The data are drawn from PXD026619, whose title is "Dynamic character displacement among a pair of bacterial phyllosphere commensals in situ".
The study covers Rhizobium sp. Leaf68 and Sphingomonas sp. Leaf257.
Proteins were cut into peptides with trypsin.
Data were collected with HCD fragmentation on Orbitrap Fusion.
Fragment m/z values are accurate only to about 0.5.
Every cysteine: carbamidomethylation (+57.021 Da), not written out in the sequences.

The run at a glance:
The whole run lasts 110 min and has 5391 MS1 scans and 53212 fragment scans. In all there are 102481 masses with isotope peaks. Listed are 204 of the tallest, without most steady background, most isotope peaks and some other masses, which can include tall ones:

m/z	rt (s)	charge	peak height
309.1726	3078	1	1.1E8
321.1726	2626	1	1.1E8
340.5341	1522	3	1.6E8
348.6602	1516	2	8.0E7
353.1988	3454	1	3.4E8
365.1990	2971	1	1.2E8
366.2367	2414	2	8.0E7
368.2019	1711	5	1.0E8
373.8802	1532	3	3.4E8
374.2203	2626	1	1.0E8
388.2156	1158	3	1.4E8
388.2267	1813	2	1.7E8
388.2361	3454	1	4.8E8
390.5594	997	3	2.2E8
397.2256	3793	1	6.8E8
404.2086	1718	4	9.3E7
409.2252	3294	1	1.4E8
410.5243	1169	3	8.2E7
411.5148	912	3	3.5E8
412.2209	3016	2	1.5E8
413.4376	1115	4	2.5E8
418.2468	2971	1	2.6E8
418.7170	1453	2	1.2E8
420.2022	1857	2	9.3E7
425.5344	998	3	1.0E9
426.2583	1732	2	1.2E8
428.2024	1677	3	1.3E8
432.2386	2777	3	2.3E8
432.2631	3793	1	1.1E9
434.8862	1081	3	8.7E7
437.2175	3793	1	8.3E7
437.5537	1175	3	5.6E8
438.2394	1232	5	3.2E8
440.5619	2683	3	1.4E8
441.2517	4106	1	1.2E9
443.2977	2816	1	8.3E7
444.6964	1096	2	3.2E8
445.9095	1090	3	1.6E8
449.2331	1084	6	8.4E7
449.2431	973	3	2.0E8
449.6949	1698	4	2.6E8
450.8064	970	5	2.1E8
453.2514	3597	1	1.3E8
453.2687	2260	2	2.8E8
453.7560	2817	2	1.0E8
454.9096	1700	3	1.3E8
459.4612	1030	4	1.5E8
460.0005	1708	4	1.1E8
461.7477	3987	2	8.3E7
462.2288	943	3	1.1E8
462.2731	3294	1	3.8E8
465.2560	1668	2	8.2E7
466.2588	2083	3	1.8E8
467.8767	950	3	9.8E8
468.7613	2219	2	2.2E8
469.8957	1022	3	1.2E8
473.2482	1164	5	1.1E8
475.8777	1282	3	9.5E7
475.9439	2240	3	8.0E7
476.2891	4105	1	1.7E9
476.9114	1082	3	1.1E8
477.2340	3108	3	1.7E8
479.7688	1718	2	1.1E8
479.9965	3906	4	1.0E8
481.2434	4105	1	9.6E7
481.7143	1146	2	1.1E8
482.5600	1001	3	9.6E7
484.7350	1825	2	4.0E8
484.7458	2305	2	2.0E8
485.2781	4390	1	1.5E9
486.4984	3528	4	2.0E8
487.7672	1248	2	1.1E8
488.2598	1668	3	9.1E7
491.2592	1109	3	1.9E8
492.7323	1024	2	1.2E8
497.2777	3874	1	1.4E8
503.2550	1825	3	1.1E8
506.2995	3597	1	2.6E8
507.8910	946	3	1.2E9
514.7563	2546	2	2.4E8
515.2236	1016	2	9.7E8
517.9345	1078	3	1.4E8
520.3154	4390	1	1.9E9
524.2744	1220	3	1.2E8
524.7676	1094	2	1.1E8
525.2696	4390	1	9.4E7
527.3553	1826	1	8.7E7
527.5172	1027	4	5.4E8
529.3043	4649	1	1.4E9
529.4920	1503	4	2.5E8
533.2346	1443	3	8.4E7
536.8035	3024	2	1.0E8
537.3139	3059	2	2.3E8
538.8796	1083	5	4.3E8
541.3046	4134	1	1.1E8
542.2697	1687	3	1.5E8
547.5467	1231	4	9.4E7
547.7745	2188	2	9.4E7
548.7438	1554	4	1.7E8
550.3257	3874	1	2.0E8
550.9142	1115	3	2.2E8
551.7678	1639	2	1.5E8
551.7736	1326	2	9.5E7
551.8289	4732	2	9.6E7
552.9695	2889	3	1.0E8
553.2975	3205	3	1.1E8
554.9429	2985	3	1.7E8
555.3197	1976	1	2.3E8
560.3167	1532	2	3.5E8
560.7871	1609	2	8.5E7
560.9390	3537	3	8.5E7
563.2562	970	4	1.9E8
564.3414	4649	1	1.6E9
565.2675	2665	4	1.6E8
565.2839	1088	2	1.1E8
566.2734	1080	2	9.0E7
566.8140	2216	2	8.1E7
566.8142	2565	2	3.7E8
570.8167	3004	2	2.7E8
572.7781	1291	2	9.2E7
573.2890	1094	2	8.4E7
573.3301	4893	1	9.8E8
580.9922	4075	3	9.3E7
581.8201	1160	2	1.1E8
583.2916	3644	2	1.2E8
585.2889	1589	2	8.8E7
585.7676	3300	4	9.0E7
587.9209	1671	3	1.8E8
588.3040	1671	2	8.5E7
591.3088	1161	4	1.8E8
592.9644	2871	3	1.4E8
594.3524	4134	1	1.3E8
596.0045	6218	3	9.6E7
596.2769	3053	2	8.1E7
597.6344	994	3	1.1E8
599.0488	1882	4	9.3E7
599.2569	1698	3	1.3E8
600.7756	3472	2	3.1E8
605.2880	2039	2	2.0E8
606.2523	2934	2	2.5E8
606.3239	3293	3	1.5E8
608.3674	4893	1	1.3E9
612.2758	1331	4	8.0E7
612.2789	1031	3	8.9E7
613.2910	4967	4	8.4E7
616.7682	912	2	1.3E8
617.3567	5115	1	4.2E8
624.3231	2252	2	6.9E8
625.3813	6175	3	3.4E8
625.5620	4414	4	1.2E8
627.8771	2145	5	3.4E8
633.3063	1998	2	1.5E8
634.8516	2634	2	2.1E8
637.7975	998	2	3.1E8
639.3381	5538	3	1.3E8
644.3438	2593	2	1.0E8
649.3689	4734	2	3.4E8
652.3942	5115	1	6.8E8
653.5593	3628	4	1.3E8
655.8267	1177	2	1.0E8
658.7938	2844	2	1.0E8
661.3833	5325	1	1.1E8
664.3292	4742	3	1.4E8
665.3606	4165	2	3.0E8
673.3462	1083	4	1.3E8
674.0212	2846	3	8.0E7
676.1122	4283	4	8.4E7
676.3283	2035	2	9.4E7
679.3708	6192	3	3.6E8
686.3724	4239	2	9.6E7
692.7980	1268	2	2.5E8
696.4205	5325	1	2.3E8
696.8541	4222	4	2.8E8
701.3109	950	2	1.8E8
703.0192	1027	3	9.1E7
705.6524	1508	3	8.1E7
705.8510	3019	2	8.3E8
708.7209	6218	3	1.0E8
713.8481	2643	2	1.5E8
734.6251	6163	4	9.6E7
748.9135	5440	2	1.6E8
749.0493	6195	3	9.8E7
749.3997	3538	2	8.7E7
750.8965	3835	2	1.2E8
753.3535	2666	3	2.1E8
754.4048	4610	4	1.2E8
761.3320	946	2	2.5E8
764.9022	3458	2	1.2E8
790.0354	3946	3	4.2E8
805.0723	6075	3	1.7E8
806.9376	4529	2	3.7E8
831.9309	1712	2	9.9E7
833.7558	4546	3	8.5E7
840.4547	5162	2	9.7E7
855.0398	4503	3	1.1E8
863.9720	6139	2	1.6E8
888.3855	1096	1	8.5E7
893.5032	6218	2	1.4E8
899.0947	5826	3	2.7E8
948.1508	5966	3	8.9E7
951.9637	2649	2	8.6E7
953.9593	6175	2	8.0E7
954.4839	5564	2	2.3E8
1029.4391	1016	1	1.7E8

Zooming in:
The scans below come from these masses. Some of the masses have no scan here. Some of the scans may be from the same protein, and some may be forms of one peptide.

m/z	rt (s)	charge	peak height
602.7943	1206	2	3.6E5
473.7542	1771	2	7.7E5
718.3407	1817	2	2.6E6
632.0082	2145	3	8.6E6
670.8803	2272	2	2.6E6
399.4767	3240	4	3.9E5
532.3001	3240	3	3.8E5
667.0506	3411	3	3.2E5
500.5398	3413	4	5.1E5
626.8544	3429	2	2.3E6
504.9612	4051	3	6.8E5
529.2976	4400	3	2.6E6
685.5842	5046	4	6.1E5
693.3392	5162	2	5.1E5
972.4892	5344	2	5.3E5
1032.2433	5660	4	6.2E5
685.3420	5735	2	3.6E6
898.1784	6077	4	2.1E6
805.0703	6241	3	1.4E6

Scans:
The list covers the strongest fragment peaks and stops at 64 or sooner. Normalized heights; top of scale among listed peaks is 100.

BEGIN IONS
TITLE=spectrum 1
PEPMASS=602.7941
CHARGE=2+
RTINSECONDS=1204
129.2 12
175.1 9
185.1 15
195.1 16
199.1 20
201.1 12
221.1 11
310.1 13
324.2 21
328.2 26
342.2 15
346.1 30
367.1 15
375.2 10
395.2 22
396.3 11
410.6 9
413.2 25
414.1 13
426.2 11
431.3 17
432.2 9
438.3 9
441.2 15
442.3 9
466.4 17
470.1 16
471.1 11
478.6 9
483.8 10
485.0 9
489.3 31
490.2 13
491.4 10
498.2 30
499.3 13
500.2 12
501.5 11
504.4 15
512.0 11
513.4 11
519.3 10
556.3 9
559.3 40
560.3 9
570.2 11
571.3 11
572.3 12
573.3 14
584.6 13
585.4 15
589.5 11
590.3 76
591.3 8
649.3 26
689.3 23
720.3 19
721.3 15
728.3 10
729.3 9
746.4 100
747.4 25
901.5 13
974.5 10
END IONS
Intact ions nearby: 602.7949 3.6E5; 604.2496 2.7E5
Matched peaks: 375.2 -> y4; 432.2 -> y5 +G; 489.3 -> y6 +G; 590.3 -> y7 +T; 689.3 -> y8 +V; 746.4 -> y9 +G; 974.5 -> y11 +DI; 346.1 -> b3 +ETD; 129.2 -> y1-H2O; 572.3 -> y7-H2O; 573.3 -> y7-NH3; 328.2 -> b3-H2O; 441.2 -> b4-H2O; 498.2 -> b5-H2O; 431.3 -> a4; 490.2 -> y6 M+1; 499.3 -> b5-H2O M+1; 591.3 -> y7 M+1; 747.4 -> y9 M+1
Best hit: ETDIGVTGGGNGK, confident
Source protein: Flavodoxin-dependent (E)-4-hydroxy-3-methylbut-2-enyl-diphosphate synthase (ispG, A0ABU5LV45, Sphingomonas sanguinis)

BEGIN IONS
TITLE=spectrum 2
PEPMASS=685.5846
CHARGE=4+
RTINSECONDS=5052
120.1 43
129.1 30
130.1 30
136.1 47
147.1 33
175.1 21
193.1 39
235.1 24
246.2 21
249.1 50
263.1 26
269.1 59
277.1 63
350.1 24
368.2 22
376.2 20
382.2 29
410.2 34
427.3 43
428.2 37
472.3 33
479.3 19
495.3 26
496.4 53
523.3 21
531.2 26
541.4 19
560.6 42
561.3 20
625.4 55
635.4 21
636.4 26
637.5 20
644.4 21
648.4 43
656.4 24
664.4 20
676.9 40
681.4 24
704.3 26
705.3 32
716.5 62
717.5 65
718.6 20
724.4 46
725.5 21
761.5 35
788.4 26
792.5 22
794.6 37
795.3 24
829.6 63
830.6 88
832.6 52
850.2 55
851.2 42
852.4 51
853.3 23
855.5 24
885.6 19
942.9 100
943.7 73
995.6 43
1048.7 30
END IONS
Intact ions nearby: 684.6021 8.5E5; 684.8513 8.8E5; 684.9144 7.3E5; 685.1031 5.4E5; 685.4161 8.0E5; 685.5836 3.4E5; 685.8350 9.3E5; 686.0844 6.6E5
Matched peaks: 147.1 -> y1 +K; 246.2 -> y2 +V; 496.4 -> y4 +HI; 625.4 -> y5 +E; 724.4 -> y6 +V; 855.5 -> y7 +M; 1048.7 -> y19^2; 269.1 -> b2 +HM; 368.2 -> b3 +V; 531.2 -> b4 +Y; 644.4 -> b5 +L; 788.4 -> b7 +SG; 792.5 -> b14^2; 850.2 -> b15^2 +D; 885.6 -> b16^2 +A; 942.9 -> b17^2 +D; 794.6 -> b21^3; 129.1 -> y1-H2O; 479.3 -> y4-NH3; 350.1 -> b3-H2O; 681.4 -> prec-H2O^4; 136.1 -> imm Y; 725.5 -> y6 M+1
Best hit: HMVYLSGLTDHTVEDADMVEHIVK, confident
Source protein: Flavodoxin-dependent (E)-4-hydroxy-3-methylbut-2-enyl-diphosphate synthase (ispG, A0ABU5LV45, Sphingomonas sanguinis)

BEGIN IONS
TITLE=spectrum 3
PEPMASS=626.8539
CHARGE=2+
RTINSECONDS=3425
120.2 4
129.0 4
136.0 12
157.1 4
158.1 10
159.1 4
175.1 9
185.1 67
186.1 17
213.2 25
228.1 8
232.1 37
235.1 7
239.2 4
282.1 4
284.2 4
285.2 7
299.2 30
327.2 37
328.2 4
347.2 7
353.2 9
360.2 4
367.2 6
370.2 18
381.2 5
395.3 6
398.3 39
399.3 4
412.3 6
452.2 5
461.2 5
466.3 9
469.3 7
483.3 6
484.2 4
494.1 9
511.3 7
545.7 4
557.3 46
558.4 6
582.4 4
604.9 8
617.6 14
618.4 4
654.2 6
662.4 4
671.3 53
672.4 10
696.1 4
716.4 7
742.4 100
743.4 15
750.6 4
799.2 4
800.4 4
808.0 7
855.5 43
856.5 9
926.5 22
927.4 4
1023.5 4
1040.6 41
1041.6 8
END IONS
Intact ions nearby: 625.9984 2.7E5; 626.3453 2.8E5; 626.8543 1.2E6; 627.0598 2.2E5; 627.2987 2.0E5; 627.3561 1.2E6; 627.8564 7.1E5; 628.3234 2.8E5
Matched peaks: 175.1 -> y1 +R; 232.1 -> y2 +G; 557.3 -> y5 +PDI; 855.5 -> y9; 926.5 -> y10 +A; 1040.6 -> y11 +N; 213.2 -> b2 +LV; 327.2 -> b3 +N; 398.3 -> b4 +A; 157.1 -> y1-H2O; 158.1 -> y1-NH3; 1023.5 -> y11-NH3; 381.2 -> b4-NH3; 185.1 -> a2; 299.2 -> a3; 469.3 -> a5; 617.6 -> prec-H2O^2; 399.3 -> b4 M+1; 558.4 -> y5 M+1; 856.5 -> y9 M+1; 927.4 -> y10 M+1; 1041.6 -> y11 M+1
Best hit: LVNAVGAAPDIGR, confident
Source protein: Plasmid partitioning protein RepB (DLJ82_5014, A0A2Z4YQL1, Rhizobium leguminosarum)

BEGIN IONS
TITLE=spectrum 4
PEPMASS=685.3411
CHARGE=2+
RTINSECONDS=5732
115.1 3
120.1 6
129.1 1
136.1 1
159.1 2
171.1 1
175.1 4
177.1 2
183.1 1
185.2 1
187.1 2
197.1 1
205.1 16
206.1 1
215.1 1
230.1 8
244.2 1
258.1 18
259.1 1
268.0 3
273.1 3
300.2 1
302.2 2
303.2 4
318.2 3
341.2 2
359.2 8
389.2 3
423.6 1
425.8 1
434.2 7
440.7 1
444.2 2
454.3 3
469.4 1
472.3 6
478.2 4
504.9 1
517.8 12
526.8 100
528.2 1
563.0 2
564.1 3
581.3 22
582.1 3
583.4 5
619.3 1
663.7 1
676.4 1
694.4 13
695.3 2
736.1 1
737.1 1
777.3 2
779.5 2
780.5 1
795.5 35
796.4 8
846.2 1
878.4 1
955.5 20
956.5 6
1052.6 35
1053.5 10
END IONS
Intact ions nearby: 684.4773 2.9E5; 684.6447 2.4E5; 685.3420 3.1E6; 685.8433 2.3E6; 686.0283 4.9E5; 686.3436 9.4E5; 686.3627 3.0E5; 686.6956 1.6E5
Matched peaks: 175.1 -> y1 +R; 303.2 -> y3 +GA; 434.2 -> y4 +M; 581.3 -> y5 +F; 694.4 -> y6 +I; 795.5 -> y7 +T; 955.5 -> y8 +C; 478.2 -> y8^2; 1052.6 -> y9 +P; 526.8 -> y9^2; 583.4 -> y10^2 +L; 205.1 -> b2 +FG; 318.2 -> b3 +L; 517.8 -> y9-H2O^2; 177.1 -> a2; 582.1 -> y5 M+1; 695.3 -> y6 M+1; 796.4 -> y7 M+1; 956.5 -> y8 M+1; 1053.5 -> y9 M+1
Best hit: FGLPCTIFMGAR, possible; FGIPCTIFMGAR, possible
These differ only by I and L, which have the same mass.
Source protein: Tryptophan synthase beta chain (trpB, A0A7Y7QUA4, Sphingomonas sanguinis)

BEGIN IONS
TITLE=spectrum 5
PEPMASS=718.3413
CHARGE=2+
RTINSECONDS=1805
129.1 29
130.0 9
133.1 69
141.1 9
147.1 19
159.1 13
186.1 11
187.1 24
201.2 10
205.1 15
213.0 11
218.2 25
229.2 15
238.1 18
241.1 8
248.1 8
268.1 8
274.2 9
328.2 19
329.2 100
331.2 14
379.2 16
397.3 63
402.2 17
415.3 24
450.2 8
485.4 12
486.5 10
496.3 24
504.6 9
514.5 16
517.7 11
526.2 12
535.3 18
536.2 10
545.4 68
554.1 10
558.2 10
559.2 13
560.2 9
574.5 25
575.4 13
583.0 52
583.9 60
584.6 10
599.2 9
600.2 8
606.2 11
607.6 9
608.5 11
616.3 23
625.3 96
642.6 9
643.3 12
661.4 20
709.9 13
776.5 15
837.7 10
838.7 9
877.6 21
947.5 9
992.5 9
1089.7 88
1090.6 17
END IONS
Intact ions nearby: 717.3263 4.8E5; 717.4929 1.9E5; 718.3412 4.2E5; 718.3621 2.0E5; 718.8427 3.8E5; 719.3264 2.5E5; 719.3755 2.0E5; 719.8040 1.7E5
Matched peaks: 147.1 -> y1 +K; 218.2 -> y2 +A; 331.2 -> y3 +L; 402.2 -> y4 +A; 574.5 -> y6 +TA; 661.4 -> y7 +S; 776.5 -> y8 +D; 877.6 -> y9 +T; 992.5 -> y10 +D; 1089.7 -> y11 +P; 545.4 -> y11^2; 625.3 -> y12^2 +C; 187.1 -> b2 +VS; 559.2 -> b5 +CPD; 129.1 -> y1-H2O; 201.2 -> y2-NH3; 329.2 -> b3-H2O; 159.1 -> a2; 1090.6 -> y11 M+1
Best hit: VSCPDTDSTAALAK, confident
Source protein: Flavodoxin-dependent (E)-4-hydroxy-3-methylbut-2-enyl-diphosphate synthase (ispG, A0ABU5LV45, Sphingomonas sanguinis)

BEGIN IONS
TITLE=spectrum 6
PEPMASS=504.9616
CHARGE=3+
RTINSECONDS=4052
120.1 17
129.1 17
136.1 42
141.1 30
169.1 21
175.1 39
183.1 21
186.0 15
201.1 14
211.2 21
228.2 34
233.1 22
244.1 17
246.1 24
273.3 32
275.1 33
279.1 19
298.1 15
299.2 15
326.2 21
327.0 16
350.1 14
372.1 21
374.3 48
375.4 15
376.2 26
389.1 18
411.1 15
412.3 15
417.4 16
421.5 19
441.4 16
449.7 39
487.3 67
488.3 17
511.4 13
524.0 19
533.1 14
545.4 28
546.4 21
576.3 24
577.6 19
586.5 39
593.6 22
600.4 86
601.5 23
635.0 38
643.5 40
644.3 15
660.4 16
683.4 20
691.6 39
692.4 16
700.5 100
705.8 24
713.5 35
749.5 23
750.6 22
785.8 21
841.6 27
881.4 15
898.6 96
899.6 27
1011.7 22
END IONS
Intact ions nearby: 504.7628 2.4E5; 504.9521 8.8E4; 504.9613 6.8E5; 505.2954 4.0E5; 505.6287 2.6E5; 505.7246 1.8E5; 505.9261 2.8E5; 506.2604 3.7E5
Matched peaks: 175.1 -> y1 +R; 374.3 -> y3 +AK; 487.3 -> y4 +L; 600.4 -> y5 +L; 713.5 -> y6 +I; 841.6 -> y7 +Q; 421.5 -> y7^2; 898.6 -> y8 +G; 449.7 -> y8^2; 1011.7 -> y9 +I; 586.5 -> y10^2 +C; 643.5 -> y11^2 +N; 700.5 -> y12^2 +N; 228.2 -> b2 +IN; 375.4 -> y3 M+1; 488.3 -> y4 M+1; 601.5 -> y5 M+1; 899.6 -> y8 M+1
Best hit: INNCIGQILLAKR, confident
Source protein: Tryptophan synthase beta chain (trpB, A0A7Y7QUA4, Sphingomonas sanguinis)

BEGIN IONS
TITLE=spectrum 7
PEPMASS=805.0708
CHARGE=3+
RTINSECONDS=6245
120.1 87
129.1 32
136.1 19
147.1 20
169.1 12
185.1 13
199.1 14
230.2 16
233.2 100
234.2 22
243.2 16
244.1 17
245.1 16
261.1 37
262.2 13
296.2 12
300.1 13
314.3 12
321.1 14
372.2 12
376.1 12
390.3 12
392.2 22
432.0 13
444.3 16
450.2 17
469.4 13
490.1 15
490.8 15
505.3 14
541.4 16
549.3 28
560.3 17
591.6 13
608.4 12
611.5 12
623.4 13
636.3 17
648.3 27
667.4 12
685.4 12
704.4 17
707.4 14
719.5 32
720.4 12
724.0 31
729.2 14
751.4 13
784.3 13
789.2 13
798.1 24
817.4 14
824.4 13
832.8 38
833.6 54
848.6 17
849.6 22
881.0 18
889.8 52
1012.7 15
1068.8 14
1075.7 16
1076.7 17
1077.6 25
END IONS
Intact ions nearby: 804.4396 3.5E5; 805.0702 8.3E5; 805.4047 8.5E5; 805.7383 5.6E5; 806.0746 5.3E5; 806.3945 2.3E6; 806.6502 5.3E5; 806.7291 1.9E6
Matched peaks: no ion series assigned
Best hit: no peptide assigned

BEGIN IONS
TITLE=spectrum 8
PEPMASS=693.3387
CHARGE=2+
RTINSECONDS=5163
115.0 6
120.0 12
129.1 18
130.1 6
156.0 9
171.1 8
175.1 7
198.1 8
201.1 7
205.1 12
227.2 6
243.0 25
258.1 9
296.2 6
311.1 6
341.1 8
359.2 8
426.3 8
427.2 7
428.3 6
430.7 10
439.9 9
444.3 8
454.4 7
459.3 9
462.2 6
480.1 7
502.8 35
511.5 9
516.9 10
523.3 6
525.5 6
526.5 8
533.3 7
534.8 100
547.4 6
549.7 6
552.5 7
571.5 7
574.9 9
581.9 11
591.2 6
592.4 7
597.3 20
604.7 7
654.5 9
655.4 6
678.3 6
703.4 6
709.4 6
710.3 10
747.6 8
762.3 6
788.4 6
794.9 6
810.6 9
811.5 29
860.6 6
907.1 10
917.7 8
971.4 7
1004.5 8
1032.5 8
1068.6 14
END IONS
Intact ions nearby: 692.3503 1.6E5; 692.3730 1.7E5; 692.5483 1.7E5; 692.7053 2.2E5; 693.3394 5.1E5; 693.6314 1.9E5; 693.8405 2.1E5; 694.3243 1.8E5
Matched peaks: 175.1 -> y1 +R; 597.3 -> y5; 710.3 -> y6 +I; 811.5 -> y7 +T; 971.4 -> y8 +C; 1068.6 -> y9 +P; 534.8 -> y9^2; 205.1 -> b2 +FG; 547.4 -> a5
Best hit: FGLPCTIFM(ox)GAR, possible; FGIPCTIFM(ox)GAR, possible
These differ only by I and L, which have the same mass.
Source protein: Tryptophan synthase beta chain (trpB, A0A7Y7QUA4, Sphingomonas sanguinis)

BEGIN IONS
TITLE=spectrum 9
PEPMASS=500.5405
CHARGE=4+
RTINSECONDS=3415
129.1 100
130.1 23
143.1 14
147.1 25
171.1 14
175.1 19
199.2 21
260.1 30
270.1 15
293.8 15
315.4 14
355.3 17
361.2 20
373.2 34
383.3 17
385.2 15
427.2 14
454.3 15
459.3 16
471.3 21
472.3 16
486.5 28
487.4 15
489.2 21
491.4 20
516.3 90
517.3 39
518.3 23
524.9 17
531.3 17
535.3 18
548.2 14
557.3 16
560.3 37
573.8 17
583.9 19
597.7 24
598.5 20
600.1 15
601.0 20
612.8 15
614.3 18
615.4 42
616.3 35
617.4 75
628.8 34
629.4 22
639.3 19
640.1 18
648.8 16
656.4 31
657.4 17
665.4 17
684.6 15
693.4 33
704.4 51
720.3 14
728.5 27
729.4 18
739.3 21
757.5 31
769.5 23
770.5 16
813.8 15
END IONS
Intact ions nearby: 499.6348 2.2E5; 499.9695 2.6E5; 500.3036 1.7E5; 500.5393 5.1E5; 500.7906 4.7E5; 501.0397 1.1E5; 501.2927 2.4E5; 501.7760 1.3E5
Matched peaks: 147.1 -> y1 +K; 361.2 -> y3 +TL; 489.2 -> y4 +Q; 560.3 -> y5 +A; 617.4 -> y6 +G; 704.4 -> y7 +S; 628.8 -> y12^2; 693.4 -> y13^2 +E; 757.5 -> y15^2 +GA; 373.2 -> b3 +MKL; 548.2 -> b10^2; 129.1 -> y1-H2O; 471.3 -> y4-H2O; 260.1 -> b2 or y2
Best hit: MKLLGAEVRPVTSGAQTLK, confident
Source protein: Tryptophan synthase beta chain (trpB, A0A7Y7QUA4, Sphingomonas sanguinis)

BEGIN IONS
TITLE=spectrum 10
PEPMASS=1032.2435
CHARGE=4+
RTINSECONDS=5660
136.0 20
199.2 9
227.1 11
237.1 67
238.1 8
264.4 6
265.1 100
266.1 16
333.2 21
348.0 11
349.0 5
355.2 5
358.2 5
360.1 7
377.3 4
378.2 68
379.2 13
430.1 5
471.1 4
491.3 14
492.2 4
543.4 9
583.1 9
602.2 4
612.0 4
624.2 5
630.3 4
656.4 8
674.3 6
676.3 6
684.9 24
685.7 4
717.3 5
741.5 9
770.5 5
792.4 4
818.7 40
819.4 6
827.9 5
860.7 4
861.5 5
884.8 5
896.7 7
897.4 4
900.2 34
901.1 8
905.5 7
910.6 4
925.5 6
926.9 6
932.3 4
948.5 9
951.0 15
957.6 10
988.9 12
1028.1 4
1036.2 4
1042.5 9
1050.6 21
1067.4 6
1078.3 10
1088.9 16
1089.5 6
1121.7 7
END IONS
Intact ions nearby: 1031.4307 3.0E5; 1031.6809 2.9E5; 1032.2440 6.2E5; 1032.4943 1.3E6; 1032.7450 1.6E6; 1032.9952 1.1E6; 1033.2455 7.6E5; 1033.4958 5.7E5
Matched peaks: 333.2 -> y3 +TGR; 861.5 -> y7; 948.5 -> y8 +S; 543.4 -> y9^2 +H; 656.4 -> y11^2 +PE; 684.9 -> y12^2 +G; 741.5 -> y13^2 +I; 818.7 -> y15^2 +PG; 900.2 -> y16^2 +Y; 957.6 -> y17^2 +D; 1042.5 -> y19^2 +GL; 1078.3 -> y20^2 +A; 1121.7 -> y21^2 +S; 951.0 -> y27^3; 265.1 -> b2 +TY; 378.2 -> b3 +L; 491.3 -> b4 +L; 1050.6 -> b20^2; 430.1 -> y4-H2O; 1067.4 -> y9-H2O; 360.1 -> b3-H2O; 237.1 -> a2; 136.0 -> imm Y; 379.2 -> b3 M+1; 492.2 -> b4 M+1
Best hit: TYLLQDEDGQIAEAHSISAGLDYPGIGPEHSWLNDTGR, confident
Source protein: Tryptophan synthase beta chain (trpB, A0A7Y7QUA4, Sphingomonas sanguinis)

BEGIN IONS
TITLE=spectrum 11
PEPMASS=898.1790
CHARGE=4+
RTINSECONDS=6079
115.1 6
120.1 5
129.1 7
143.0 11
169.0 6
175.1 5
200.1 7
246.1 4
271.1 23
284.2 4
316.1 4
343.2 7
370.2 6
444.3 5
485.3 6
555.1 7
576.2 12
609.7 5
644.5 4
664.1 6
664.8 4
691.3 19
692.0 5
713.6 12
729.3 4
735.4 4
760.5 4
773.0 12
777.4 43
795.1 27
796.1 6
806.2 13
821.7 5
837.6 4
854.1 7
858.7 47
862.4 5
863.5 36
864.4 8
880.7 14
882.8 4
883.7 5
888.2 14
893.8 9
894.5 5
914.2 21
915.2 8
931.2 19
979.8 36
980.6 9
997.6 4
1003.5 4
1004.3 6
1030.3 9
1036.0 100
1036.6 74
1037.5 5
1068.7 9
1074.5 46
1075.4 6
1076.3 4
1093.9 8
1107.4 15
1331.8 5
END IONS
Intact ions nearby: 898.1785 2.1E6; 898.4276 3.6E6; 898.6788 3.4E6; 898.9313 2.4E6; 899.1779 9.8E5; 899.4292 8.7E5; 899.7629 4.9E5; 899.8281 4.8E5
Matched peaks: no ion series assigned
Best hit: not identified

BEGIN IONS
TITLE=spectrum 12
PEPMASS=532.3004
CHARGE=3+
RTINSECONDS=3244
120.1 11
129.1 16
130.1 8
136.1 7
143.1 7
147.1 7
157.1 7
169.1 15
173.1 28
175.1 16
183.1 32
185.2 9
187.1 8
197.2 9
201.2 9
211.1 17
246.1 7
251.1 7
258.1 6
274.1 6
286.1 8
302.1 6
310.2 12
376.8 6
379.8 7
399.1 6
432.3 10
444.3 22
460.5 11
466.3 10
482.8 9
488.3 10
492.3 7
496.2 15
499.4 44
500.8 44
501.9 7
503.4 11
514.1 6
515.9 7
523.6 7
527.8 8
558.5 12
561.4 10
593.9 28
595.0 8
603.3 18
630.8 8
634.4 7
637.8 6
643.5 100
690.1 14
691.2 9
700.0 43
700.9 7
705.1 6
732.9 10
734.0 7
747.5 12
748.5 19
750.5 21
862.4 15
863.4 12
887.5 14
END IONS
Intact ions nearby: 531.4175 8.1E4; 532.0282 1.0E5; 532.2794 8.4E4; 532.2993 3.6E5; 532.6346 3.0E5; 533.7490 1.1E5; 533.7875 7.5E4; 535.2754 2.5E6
Matched peaks: 175.1 -> y1 +R; 466.3 -> y3 +YK; 603.3 -> y4 +H; 302.1 -> y4^2; 750.5 -> y5 +F; 887.5 -> y6 +H; 444.3 -> y6^2; 500.8 -> y7^2 +I; 558.5 -> y8^2 +D; 593.9 -> y9^2 +A; 643.5 -> y10^2 +V; 700.0 -> y11^2 +I; 748.5 -> y12^2 +P; 499.4 -> y12^3; 197.2 -> b2 +VP; 310.2 -> b3 +I; 157.1 -> y1-H2O; 286.1 -> y2-NH3; 634.4 -> y10-H2O^2; 637.8 -> b11-H2O^2; 169.1 -> a2; 120.1 -> imm F; 136.1 -> imm Y
Best hit: VPIVADIHFHYKR, confident
Source protein: Flavodoxin-dependent (E)-4-hydroxy-3-methylbut-2-enyl-diphosphate synthase (ispG, A0ABU5LV45, Sphingomonas sanguinis)

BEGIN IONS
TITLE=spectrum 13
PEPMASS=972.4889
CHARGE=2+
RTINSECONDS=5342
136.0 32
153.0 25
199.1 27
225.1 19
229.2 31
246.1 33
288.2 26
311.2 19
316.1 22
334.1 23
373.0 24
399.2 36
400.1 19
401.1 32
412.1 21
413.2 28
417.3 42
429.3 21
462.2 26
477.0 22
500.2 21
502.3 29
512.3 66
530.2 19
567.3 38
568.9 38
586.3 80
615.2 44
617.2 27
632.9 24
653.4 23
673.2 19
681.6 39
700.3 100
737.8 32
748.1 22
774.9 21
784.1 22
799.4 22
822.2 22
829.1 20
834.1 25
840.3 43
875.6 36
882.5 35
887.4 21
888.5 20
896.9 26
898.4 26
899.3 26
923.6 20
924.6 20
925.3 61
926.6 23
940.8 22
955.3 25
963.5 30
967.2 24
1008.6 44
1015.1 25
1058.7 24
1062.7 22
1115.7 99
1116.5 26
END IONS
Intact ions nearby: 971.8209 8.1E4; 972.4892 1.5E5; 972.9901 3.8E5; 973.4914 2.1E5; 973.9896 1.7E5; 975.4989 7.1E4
Matched peaks: 246.1 -> y2 +AR; 586.3 -> y6; 700.3 -> y7 +N; 799.4 -> y8 +V; 898.4 -> y9 +V; 1058.7 -> y10 +C; 1115.7 -> y11 +G; 615.2 -> y12^2 +L; 199.1 -> b2 +TP; 417.3 -> b4 +MS; 530.2 -> b5 +L; 617.2 -> b6 +S; 399.2 -> b4-H2O; 512.3 -> b5-H2O; 502.3 -> a5; 963.5 -> prec-H2O^2; 1116.5 -> y11 M+1
Best hit: TPMSLSVLGCVVNGPGEAR, confident
Source protein: Flavodoxin-dependent (E)-4-hydroxy-3-methylbut-2-enyl-diphosphate synthase (ispG, A0ABU5LV45, Sphingomonas sanguinis)

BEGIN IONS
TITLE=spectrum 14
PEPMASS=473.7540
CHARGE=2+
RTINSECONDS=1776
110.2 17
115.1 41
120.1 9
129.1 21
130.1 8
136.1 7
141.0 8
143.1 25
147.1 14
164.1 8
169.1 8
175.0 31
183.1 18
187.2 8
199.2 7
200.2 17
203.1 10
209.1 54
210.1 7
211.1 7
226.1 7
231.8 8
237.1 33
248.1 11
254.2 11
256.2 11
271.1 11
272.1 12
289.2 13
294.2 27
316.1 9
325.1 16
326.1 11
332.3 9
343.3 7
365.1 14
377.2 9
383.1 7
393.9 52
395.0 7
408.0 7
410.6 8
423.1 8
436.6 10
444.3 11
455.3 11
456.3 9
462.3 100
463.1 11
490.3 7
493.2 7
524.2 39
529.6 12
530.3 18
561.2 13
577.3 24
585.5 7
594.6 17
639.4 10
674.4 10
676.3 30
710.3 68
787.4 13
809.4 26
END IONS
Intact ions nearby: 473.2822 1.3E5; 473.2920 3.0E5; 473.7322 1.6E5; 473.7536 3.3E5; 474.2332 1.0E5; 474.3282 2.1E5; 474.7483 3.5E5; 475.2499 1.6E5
Matched peaks: 147.1 -> y1 +K; 294.2 -> y2 +F; 365.1 -> y3 +A; 462.3 -> y4 +P; 231.8 -> y4^2; 577.3 -> y5 +D; 289.2 -> y5^2; 676.3 -> y6 +V; 143.1 -> b2 +AA; 271.1 -> b3 +Q; 129.1 -> y1-H2O; 787.4 -> y7-NH3; 393.9 -> y7-H2O^2; 254.2 -> b3-NH3; 115.1 -> a2; 120.1 -> imm F
Best hit: AAQVDPAFK, confident
Source protein: Tryptophan synthase beta chain (trpB, A0A7Y7QUA4, Sphingomonas sanguinis)

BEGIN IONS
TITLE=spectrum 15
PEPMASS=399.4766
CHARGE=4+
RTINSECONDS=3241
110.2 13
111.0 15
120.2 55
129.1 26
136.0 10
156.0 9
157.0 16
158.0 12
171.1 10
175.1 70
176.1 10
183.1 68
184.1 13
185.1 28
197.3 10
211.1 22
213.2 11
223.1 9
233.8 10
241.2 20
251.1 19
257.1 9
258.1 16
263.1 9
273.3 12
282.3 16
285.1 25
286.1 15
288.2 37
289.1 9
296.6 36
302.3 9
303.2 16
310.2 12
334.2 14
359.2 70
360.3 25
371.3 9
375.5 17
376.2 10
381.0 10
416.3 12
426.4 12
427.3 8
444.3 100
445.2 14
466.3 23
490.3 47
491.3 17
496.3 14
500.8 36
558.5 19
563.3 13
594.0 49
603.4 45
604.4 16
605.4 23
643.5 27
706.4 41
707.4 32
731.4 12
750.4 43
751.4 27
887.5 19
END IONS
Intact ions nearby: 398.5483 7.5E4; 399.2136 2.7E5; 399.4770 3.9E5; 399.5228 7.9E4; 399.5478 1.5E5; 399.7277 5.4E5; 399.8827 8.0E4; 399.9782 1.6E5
Same neutral mass as scan 12, at another charge and at about the same time. The peaks in common include that scan's y4, y5, y6, y6^2, y7^2, y8^2, y9^2 and y10^2.
Matched peaks: 175.1 -> y1 +R; 303.2 -> y2 +K; 466.3 -> y3 +Y; 233.8 -> y3^2; 603.4 -> y4 +H; 750.4 -> y5 +F; 887.5 -> y6 +H; 444.3 -> y6^2; 296.6 -> y6^3; 500.8 -> y7^2 +I; 558.5 -> y8^2 +D; 594.0 -> y9^2 +A; 643.5 -> y10^2 +V; 197.3 -> b2 +VP; 310.2 -> b3 +I; 110.2 -> imm H; 120.2 -> imm F; 136.0 -> imm Y; 604.4 -> y4 M+1; 751.4 -> y5 M+1
Best hit: VPIVADIHFHYKR, confident
Source protein: Flavodoxin-dependent (E)-4-hydroxy-3-methylbut-2-enyl-diphosphate synthase (ispG, A0ABU5LV45, Sphingomonas sanguinis)

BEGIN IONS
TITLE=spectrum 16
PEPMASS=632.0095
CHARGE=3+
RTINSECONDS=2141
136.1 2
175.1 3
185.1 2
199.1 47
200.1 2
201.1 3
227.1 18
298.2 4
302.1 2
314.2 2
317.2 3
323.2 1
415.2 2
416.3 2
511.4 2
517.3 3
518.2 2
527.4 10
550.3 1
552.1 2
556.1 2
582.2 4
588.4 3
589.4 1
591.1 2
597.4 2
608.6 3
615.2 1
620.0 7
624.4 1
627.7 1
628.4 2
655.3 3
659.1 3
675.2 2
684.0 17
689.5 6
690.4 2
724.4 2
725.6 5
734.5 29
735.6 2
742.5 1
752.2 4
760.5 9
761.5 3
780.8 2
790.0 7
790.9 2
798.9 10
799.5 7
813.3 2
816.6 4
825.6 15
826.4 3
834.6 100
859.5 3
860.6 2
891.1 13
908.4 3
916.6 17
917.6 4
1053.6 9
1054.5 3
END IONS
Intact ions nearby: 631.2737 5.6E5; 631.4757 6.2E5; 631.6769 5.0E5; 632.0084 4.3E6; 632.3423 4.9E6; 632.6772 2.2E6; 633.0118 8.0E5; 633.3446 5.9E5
Matched peaks: 175.1 -> y1 +R; 317.2 -> y3 +AA; 416.3 -> y4 +V; 517.3 -> y5 +T; 588.4 -> y6 +A; 760.5 -> y8 +AT; 859.5 -> y9 +V; 916.6 -> y10 +G; 1053.6 -> y11 +H; 527.4 -> y11^2; 620.0 -> y13^2 +GQ; 655.3 -> y14^2 +A; 684.0 -> y15^2 +G; 734.5 -> y16^2 +T; 798.9 -> y17^2 +E; 834.6 -> y18^2 +A; 891.1 -> y19^2 +I; 227.1 -> b2 +II; 298.2 -> b3 +A; 199.1 -> a2; 628.4 -> a7; 589.4 -> y6 M+1; 761.5 -> y8 M+1; 860.6 -> y9 M+1; 917.6 -> y10 M+1; 1054.5 -> y11 M+1
Best hit: IIAETGAGQHGVATATVAAR, confident
Source protein: Tryptophan synthase beta chain (trpB, A0A7Y7QUA4, Sphingomonas sanguinis)

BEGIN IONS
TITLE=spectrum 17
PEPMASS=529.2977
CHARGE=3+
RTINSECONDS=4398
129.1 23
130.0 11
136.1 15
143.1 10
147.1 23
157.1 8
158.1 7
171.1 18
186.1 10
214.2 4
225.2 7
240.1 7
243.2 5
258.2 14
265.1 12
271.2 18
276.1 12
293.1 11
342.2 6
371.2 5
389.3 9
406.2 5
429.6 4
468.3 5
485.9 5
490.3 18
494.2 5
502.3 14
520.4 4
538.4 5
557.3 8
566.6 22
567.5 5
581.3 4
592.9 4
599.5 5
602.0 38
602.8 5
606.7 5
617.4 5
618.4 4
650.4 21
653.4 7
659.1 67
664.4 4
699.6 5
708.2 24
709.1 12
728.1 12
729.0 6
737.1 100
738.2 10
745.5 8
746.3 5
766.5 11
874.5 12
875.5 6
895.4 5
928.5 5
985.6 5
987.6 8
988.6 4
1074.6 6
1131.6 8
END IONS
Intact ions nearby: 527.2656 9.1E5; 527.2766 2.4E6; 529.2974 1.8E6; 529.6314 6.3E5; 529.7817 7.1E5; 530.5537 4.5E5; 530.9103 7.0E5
Matched peaks: 147.1 -> y1 +K; 276.1 -> y2 +E; 389.3 -> y3 +L; 502.3 -> y4 +L; 617.4 -> y5 +D; 745.5 -> y6 +K; 874.5 -> y7 +E; 987.6 -> y8 +L; 1074.6 -> y9 +S; 1131.6 -> y10 +G; 566.6 -> y10^2; 602.0 -> y11^2 +A; 659.1 -> y12^2 +N; 708.2 -> y13^2 +V; 737.1 -> y14^2 +G; 171.1 -> b2 +IG; 129.1 -> y1-H2O; 258.2 -> y2-H2O; 371.2 -> y3-H2O; 557.3 -> y10-H2O^2; 592.9 -> y11-H2O^2; 728.1 -> y14-H2O^2; 581.3 -> b7-H2O; 143.1 -> a2; 875.5 -> y7 M+1; 988.6 -> y8 M+1
Best hit: IGVNAGSLEKDLLEK, confident
Source protein: Flavodoxin-dependent (E)-4-hydroxy-3-methylbut-2-enyl-diphosphate synthase (ispG, A0ABU5LV45, Sphingomonas sanguinis)

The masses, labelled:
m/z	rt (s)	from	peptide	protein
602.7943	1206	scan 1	ETDIGVTGGGNGK	ispG
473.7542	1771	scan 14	AAQVDPAFK	trpB
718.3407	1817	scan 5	VSCPDTDSTAALAK	ispG
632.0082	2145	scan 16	IIAETGAGQHGVATATVAAR	trpB
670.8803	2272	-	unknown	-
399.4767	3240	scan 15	VPIVADIHFHYKR	ispG
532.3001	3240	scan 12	VPIVADIHFHYKR	ispG
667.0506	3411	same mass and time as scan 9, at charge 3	MKLLGAEVRPVTSGAQTLK	trpB
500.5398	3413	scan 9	MKLLGAEVRPVTSGAQTLK	trpB
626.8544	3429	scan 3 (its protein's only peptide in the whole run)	LVNAVGAAPDIGR	Plasmid partitioning protein RepB (A0A2Z4YQL1) (rests on one peptide)
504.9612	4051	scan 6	INNCIGQILLAKR	trpB
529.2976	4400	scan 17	IGVNAGSLEKDLLEK	ispG
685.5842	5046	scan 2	HMVYLSGLTDHTVEDADMVEHIVK	ispG
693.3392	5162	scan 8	FGLPCTIFM(ox)GAR (I or L uncertain)	trpB
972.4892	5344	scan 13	TPMSLSVLGCVVNGPGEAR	ispG
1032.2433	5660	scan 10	TYLLQDEDGQIAEAHSISAGLDYPGIGPEHSWLNDTGR	trpB
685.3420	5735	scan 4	FGLPCTIFMGAR (I or L uncertain)	trpB
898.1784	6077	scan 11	unknown	-
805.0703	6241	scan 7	unknown	-

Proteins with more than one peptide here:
- Scans 1, 2, 5, 12, 13, 15 and 17: 6 peptides of Flavodoxin-dependent (E)-4-hydroxy-3-methylbut-2-enyl-diphosphate synthase (ispG, A0ABU5LV45, Sphingomonas sanguinis). These scans cover residues 63-76, 83-95, 136-150 and 298-353 of its 375 residues.
- Scans 4, 6, 8, 9, 10, 14 and 16: 6 peptides of Tryptophan synthase beta chain (trpB, A0A7Y7QUA4, Sphingomonas sanguinis). These scans cover residues 42-50, 104-116, 122-153, 165-183 and 300-337 of its 410 residues.